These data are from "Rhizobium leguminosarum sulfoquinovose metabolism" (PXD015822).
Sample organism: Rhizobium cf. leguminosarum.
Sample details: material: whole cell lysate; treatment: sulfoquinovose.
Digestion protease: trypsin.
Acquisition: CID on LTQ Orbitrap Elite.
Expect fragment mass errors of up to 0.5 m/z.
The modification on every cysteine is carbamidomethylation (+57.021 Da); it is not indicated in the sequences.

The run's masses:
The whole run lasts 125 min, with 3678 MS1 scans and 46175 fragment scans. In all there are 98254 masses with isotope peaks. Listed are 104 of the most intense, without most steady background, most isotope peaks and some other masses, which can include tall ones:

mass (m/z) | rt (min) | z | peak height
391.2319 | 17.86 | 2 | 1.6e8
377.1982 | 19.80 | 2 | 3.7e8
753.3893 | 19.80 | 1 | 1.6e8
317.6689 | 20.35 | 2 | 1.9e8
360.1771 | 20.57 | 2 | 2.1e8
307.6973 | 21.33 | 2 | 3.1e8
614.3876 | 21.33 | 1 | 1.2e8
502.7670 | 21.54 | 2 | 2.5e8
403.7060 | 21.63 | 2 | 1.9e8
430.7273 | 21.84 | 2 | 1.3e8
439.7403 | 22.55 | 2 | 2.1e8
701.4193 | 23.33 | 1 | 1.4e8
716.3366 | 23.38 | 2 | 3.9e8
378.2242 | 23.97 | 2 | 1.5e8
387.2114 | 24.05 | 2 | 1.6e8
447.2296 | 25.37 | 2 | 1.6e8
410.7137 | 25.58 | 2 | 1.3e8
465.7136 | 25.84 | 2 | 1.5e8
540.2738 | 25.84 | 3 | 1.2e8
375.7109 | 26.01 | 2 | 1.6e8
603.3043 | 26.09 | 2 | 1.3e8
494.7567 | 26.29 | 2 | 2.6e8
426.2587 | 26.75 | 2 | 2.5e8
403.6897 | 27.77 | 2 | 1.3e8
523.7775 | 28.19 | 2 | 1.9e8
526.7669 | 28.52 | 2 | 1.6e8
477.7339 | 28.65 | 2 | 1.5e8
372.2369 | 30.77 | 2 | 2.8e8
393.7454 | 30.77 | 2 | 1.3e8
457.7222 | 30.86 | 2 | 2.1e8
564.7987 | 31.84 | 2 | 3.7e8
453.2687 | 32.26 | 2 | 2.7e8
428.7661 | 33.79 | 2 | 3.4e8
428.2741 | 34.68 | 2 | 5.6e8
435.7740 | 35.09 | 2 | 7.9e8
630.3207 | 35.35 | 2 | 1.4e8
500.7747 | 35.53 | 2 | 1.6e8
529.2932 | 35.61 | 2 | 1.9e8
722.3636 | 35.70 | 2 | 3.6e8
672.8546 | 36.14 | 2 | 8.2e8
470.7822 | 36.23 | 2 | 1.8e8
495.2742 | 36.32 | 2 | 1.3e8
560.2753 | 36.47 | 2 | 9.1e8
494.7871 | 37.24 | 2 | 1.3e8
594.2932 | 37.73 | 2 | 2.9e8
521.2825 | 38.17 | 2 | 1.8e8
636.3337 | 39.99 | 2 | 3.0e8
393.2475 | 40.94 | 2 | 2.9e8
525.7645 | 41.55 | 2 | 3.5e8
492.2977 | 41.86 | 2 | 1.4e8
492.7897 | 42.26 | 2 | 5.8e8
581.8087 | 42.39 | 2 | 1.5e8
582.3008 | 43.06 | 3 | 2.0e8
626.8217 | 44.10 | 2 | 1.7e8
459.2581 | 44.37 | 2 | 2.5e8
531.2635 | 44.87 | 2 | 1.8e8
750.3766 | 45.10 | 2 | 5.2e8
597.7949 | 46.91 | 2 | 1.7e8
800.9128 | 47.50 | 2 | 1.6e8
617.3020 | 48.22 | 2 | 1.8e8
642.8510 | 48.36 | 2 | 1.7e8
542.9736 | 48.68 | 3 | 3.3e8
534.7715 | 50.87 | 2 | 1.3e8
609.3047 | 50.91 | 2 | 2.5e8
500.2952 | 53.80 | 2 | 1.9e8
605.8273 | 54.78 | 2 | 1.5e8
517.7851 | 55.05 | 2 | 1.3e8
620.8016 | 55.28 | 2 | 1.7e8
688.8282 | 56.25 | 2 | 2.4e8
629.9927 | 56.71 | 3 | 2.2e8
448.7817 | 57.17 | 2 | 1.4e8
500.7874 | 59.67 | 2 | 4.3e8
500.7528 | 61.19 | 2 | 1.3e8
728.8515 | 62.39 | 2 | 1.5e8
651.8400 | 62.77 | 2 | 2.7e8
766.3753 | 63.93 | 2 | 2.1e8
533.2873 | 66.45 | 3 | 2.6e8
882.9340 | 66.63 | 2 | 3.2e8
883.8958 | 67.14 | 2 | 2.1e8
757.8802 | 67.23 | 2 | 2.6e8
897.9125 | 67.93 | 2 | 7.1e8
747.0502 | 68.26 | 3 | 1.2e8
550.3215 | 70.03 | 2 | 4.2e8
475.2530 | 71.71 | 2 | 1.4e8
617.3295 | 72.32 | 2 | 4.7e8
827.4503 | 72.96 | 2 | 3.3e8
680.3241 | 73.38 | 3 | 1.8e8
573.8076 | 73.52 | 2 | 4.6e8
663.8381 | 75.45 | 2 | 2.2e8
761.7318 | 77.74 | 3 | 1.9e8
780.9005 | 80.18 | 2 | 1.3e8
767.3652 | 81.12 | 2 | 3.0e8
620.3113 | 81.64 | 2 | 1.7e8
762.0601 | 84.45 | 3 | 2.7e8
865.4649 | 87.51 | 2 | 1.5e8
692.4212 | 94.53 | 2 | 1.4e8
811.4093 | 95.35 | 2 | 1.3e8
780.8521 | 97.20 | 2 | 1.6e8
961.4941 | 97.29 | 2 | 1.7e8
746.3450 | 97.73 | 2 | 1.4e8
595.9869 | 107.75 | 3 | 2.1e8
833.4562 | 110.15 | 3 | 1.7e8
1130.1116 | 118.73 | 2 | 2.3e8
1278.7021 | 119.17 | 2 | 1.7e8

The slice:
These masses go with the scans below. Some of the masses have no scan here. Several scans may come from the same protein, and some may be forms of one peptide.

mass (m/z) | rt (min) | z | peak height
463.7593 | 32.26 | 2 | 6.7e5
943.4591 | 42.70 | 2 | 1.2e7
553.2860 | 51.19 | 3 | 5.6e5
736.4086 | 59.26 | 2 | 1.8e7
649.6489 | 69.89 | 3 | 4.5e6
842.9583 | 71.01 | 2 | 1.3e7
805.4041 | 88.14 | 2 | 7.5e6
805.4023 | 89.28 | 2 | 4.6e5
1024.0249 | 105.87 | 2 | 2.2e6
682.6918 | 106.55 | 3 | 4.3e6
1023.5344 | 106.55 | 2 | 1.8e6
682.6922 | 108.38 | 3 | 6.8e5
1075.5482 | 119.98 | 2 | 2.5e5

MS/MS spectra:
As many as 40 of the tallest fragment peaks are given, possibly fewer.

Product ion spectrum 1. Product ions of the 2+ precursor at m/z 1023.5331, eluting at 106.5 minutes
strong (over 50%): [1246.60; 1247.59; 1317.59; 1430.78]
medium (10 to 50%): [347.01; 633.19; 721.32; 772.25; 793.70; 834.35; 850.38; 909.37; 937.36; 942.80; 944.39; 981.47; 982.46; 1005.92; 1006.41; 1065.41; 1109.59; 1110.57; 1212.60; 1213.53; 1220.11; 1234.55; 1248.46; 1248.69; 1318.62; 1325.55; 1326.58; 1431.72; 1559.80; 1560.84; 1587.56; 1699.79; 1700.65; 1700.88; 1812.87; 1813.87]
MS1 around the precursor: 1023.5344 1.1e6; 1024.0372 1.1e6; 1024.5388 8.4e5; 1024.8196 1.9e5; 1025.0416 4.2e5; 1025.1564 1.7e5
Fragment matches: 347.01 [y3+]; 721.32 [y6+]; 834.35 [y7+]; 981.47 [y8+]; 1109.59 [y9+]; 1246.60 [y10+]; 1317.59 [y11+]; 1430.78 [y12+]; 1559.80 [y13+]; 937.36 [b9+]; 1065.41 [b10+]; 1212.60 [b11+]; 1325.55 [b12+]; 1699.79 [b15+]; 850.38 [b15++]; 1812.87 [b16+]; 772.25 [a8+]; 909.37 [a9+]; 982.46 [y8+ 13C]; 1110.57 [y9+ 13C]; 1213.53 [b11+ 13C]; 1247.59 [y10+ 13C]; 1318.62 [y11+ 13C]; 1326.58 [b12+ 13C]; 1431.72 [y12+ 13C]; 1560.84 [y13+ 13C]; 1700.65 [b15+ 13C]; 1813.87 [b16+ 13C]
Top hit: GSENVELAHQFINFILSK - 99%

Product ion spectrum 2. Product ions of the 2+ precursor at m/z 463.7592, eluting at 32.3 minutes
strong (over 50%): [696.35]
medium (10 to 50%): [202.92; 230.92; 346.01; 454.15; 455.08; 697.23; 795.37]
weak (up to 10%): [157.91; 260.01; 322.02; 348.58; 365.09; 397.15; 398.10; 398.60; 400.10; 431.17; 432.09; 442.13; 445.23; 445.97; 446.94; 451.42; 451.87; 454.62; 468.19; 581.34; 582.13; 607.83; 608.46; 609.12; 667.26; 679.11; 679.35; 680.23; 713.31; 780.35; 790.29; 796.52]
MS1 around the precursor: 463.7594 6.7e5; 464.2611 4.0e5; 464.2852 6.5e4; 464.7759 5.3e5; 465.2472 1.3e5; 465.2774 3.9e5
Fragment matches: 260.01 [y2+]; 397.15 [y3+]; 468.19 [y4+]; 581.34 [y5+]; 696.35 [y6+]; 348.58 [y6++]; 795.37 [y7+]; 398.10 [y7++]; 230.92 [b2+]; 346.01 [b3+]; 667.26 [b6+]; 780.35 [b7+]; 679.35 [y6-NH3+]; 202.92 [a2+]; 431.17 [a4+]; 454.62 [precursor-H2O++]; 697.23 [y6+ 13C]; 796.52 [y7+ 13C]
Top hit: MVDIAHIK - 99%

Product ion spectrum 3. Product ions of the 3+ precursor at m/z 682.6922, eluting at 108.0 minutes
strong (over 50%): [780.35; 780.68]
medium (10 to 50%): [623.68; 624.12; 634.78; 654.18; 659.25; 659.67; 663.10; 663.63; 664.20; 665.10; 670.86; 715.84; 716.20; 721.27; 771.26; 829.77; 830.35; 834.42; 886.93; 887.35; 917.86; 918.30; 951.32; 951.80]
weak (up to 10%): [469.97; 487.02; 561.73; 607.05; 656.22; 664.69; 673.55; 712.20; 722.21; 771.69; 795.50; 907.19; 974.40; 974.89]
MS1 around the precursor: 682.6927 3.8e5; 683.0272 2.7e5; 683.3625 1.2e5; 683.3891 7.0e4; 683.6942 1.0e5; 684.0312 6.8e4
Fragment matches: 721.27 [y6+]; 834.42 [y7+]; 624.12 [y10++]; 659.25 [y11++]; 715.84 [y12++]; 780.35 [y13++]; 830.35 [y14++]; 886.93 [y15++]; 951.80 [y16++]; 634.78 [y16+++]; 487.02 [b5+]; 607.05 [b11++]; 663.63 [b12++]; 907.19 [b16++]; 722.21 [y6+ 13C]
Top hit: GSENVELAHQFINFILSK - 99%

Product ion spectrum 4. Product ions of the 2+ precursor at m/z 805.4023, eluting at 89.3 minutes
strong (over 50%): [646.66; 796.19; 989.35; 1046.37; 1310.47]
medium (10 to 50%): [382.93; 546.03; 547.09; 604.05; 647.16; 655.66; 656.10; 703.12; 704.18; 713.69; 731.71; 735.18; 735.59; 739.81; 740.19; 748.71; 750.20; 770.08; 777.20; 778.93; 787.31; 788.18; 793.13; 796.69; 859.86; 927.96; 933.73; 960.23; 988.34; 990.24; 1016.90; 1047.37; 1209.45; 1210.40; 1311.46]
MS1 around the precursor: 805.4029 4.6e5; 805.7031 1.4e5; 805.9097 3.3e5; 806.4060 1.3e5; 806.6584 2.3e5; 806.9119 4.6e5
Fragment matches: 547.09 [y5+]; 777.20 [y7+]; 989.35 [y9+]; 1046.37 [y10+]; 1209.45 [y11+]; 1310.47 [y12+]; 655.66 [y12++]; 748.71 [y13++]; 739.81 [y13-H2O++]; 382.93 [b3-H2O+]; 546.03 [b4-H2O+]; 796.19 [precursor-H2O++]; 990.24 [y9+ 13C]; 1047.37 [y10+ 13C]; 1210.40 [y11+ 13C]; 1311.46 [y12+ 13C]
Top hit: IWTYGPDMVASLTR - 99%

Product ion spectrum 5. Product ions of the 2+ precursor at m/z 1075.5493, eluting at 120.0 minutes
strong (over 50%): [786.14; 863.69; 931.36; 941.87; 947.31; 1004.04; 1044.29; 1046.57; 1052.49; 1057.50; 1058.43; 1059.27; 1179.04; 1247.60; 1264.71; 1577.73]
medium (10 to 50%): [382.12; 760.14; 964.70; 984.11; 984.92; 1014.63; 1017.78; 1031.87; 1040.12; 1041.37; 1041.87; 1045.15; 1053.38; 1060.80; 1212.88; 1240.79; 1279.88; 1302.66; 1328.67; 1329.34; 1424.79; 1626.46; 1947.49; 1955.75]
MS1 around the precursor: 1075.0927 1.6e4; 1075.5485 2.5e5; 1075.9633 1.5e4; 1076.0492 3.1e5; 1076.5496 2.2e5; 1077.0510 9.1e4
Fragment matches: no assignments
Top hit: unidentified

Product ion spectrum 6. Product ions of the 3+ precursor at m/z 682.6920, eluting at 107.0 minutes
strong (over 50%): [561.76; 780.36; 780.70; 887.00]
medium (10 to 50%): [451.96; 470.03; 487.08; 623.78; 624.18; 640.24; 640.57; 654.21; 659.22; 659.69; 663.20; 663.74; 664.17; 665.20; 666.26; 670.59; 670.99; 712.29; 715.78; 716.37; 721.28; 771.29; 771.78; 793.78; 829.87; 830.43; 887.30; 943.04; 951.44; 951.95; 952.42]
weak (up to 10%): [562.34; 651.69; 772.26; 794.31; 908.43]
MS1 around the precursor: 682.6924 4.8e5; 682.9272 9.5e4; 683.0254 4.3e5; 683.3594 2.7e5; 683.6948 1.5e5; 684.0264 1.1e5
The same precursor as scan 3. The peaks in common include scan 3's y6+, y10++, y11++, y12++, y13++, y14++, y15++ and y16++.
Fragment matches: 721.28 [y6+]; 623.78 [y10++]; 659.22 [y11++]; 715.78 [y12++]; 780.36 [y13++]; 829.87 [y14++]; 887.00 [y15++]; 951.95 [y16++]; 487.08 [b5+]; 663.20 [b12++]; 793.78 [b14++]
Top hit: GSENVELAHQFINFILSK - 99%

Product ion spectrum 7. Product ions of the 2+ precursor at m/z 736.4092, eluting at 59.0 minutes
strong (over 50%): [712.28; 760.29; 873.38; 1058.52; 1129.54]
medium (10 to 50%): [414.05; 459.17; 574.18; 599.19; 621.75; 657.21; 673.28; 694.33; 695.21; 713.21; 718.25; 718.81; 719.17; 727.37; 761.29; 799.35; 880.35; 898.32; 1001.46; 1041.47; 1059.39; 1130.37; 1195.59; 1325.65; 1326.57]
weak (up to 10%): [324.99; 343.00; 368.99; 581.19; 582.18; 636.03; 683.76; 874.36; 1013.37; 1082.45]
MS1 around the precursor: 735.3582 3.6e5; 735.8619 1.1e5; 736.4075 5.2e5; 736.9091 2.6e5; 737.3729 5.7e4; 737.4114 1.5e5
Fragment matches: 799.35 [y8+]; 673.28 [b7+]; 1001.46 [b10+]; 1058.52 [b11+]; 1129.54 [b12+]; 1325.65 [b14+]; 414.05 [b5-H2O+]; 1041.47 [b11-NH3+]; 727.37 [precursor-H2O++]; 1059.39 [b11+ 13C]; 1130.37 [b12+ 13C]; 1326.57 [b14+ 13C]
Top hit: ESSAGQLKTVGAPVK - 40%

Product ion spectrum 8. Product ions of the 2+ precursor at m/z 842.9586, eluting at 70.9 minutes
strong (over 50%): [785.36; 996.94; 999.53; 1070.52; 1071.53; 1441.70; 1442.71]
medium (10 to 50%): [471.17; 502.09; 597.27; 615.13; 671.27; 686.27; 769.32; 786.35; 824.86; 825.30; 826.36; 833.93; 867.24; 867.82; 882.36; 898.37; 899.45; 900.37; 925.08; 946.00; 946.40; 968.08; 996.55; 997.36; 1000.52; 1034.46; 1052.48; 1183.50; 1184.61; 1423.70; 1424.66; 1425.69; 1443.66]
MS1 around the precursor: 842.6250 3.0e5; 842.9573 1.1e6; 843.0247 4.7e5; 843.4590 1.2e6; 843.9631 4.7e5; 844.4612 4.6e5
Fragment matches: 471.17 [y4+]; 671.27 [y6+]; 785.36 [y7+]; 898.37 [y8+]; 999.53 [y9+]; 1070.52 [y10+]; 1183.50 [y11+]; 502.09 [b5+]; 615.13 [b6+]; 686.27 [b7+]; 900.37 [b9+]; 1441.70 [b14+]; 1052.48 [y10-H2O+]; 597.27 [b6-H2O+]; 769.32 [b8-H2O+]; 882.36 [b9-H2O+]; 1423.70 [b14-H2O+]; 1424.66 [b14-NH3+]; 833.93 [precursor-H2O++]; 786.35 [y7+ 13C]; 899.45 [y8+ 13C]; 1000.52 [y9+ 13C]; 1071.53 [y10+ 13C]; 1184.61 [y11+ 13C]; 1425.69 [b14-NH3+ 13C]; 1442.71 [b14+ 13C]
Top hit: LTDGDIATLNTVNIPK - 99%

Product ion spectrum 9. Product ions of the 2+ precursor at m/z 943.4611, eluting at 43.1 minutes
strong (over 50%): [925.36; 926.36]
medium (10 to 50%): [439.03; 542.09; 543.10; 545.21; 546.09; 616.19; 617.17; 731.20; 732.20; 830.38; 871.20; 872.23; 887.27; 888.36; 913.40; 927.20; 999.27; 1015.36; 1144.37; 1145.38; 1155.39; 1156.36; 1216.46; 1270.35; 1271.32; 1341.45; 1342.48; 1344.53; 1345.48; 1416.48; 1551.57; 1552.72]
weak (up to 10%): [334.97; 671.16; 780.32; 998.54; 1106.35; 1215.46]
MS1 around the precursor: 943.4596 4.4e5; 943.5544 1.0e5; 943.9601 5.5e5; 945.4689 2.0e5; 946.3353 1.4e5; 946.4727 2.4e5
Fragment matches: 334.97 [y3+]; 545.21 [y5+]; 616.19 [y6+]; 731.20 [y7+]; 830.38 [y8+]; 887.27 [y9+]; 1015.36 [y10+]; 1144.37 [y11+]; 1215.46 [y12+]; 1344.53 [y13+]; 542.09 [b5+]; 671.16 [b6+]; 871.20 [b8+]; 999.27 [b9+]; 1155.39 [b11+]; 1270.35 [b12+]; 1341.45 [b13+]; 1551.57 [b15+]; 546.09 [y5+ 13C]; 732.20 [y7+ 13C]; 1345.48 [y13+ 13C]; 1552.72 [b15+ 13C]
Top hit: DVQQAEAEQGVDAPISTK - 99%

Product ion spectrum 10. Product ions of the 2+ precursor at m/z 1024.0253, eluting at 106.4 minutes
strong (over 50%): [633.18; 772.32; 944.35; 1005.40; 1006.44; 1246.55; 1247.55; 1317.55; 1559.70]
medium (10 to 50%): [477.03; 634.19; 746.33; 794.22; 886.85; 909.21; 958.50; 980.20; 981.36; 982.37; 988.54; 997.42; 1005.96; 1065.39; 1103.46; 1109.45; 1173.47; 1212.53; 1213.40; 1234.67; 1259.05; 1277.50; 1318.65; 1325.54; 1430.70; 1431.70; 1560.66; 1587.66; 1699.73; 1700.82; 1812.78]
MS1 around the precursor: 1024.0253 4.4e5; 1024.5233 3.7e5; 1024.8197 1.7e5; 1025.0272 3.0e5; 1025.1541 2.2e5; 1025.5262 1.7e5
Fragment matches: 981.36 [y8+]; 1109.45 [y9+]; 1246.55 [y10+]; 1317.55 [y11+]; 1430.70 [y12+]; 1559.70 [y13+]; 886.85 [y15++]; 1065.39 [b10+]; 1212.53 [b11+]; 1325.54 [b12+]; 794.22 [b14++]; 1699.73 [b15+]; 1812.78 [b16+]; 1213.40 [b11+ 13C]; 1247.55 [y10+ 13C]; 1318.65 [y11+ 13C]; 1431.70 [y12+ 13C]; 1560.66 [y13+ 13C]; 1700.82 [b15+ 13C]
Top hit: GSENVELAHQFINFILSK at M+1 - 80%

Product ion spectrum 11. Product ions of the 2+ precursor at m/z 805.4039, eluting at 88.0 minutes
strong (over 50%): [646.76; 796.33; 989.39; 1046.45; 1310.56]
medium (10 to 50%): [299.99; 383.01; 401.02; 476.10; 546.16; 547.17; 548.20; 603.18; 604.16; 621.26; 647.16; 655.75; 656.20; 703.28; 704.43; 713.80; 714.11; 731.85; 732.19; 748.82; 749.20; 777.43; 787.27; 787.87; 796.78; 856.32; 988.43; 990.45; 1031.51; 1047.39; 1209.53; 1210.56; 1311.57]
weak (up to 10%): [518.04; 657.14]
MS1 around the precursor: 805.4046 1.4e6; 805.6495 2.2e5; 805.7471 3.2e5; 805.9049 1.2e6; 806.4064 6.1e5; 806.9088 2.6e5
The same precursor as scan 4. Shared peaks include scan 4's y5+, y7+, y9+, y10+, y11+, y12+, y12++ and y13++.
Fragment matches: 476.10 [y4+]; 547.17 [y5+]; 777.43 [y7+]; 989.39 [y9+]; 1046.45 [y10+]; 1209.53 [y11+]; 1310.56 [y12+]; 655.75 [y12++]; 748.82 [y13++]; 299.99 [b2+]; 401.02 [b3+]; 621.26 [b5+]; 646.76 [y12-H2O++]; 383.01 [b3-H2O+]; 546.16 [b4-H2O+]; 603.18 [b5-H2O+]; 604.16 [b5-NH3+]; 796.33 [precursor-H2O++]; 548.20 [y5+ 13C]; 990.45 [y9+ 13C]; 1047.39 [y10+ 13C]; 1210.56 [y11+ 13C]; 1311.57 [y12+ 13C]
Top hit: IWTYGPDMVASLTR - 99%

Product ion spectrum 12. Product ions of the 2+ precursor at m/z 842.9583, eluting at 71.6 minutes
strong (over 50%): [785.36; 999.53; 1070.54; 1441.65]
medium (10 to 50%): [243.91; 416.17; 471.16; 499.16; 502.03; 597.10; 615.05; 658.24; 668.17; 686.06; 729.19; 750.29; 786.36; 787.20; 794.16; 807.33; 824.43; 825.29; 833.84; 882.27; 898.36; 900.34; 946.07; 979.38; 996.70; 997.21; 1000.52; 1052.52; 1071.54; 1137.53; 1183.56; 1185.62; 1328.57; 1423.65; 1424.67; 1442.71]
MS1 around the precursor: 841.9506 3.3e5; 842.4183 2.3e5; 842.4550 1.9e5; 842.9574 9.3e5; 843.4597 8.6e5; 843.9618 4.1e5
The same precursor as scan 8. Shared peaks include that scan's b9+, b14+, y4+, y7+, y8+, y9+, y10+ and y11+.
Fragment matches: 243.91 [y2+]; 471.16 [y4+]; 785.36 [y7+]; 898.36 [y8+]; 999.53 [y9+]; 1070.54 [y10+]; 1183.56 [y11+]; 502.03 [b5+]; 615.05 [b6+]; 686.06 [b7+]; 787.20 [b8+]; 900.34 [b9+]; 1328.57 [b13+]; 1441.65 [b14+]; 1052.52 [y10-H2O+]; 597.10 [b6-H2O+]; 668.17 [b7-H2O+]; 882.27 [b9-H2O+]; 1423.65 [b14-H2O+]; 1424.67 [b14-NH3+]; 658.24 [a7+]; 833.84 [precursor-H2O++]; 786.36 [y7+ 13C]; 1000.52 [y9+ 13C]; 1071.54 [y10+ 13C]; 1442.71 [b14+ 13C]
Top hit: LTDGDIATLNTVNIPK - 99%

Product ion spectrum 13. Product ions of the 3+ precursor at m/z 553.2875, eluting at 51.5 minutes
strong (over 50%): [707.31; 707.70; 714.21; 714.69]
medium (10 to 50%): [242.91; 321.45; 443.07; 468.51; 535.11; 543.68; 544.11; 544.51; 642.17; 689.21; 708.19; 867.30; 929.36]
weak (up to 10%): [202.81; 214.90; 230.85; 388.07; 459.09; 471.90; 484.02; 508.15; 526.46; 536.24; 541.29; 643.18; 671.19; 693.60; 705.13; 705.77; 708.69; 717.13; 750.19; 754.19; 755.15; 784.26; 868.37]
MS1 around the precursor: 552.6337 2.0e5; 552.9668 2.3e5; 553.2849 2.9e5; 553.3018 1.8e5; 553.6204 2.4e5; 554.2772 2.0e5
Fragment matches: no assignments
Top hit: unidentified

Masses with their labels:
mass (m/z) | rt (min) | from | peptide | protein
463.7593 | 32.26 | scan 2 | MVDIAHIK | Flagellar basal body-associated FliL family protein (A0ABR6G773)
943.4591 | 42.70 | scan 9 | DVQQAEAEQGVDAPISTK | ABC transporter substrate-binding protein (A0A7Y2W521)
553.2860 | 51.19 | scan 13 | unknown | -
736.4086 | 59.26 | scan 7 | ESSAGQLKTVGAPVK (only a guess) | Flagellar basal body-associated FliL family protein (A0ABR6G773), if the peptide is right
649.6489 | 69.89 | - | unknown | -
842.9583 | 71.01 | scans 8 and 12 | LTDGDIATLNTVNIPK | ABC transporter substrate-binding protein (A0A7Y2W521)
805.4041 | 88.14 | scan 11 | IWTYGPDMVASLTR | ABC transporter substrate-binding protein (A0A7Y2W521)
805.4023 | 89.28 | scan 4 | IWTYGPDMVASLTR | ABC transporter substrate-binding protein (A0A7Y2W521)
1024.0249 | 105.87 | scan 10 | GSENVELAHQFINFILSK at M+1 (uncertain) | ABC transporter substrate-binding protein (A0A7Y2W521), if the peptide is right
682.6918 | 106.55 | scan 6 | GSENVELAHQFINFILSK | ABC transporter substrate-binding protein (A0A7Y2W521)
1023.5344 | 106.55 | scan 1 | GSENVELAHQFINFILSK | ABC transporter substrate-binding protein (A0A7Y2W521)
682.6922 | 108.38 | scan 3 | GSENVELAHQFINFILSK | ABC transporter substrate-binding protein (A0A7Y2W521)
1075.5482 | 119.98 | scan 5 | unknown | -

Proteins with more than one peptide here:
- Scans 1, 3, 4, 6, 8, 9, 11 and 12: 4 peptides of ABC transporter substrate-binding protein (HLI17_10805, A0A7Y2W521, Rhizobium laguerreae). These scans cover residues 249-300 and 310-323 of its 346 residues. Scan 10 may belong here too.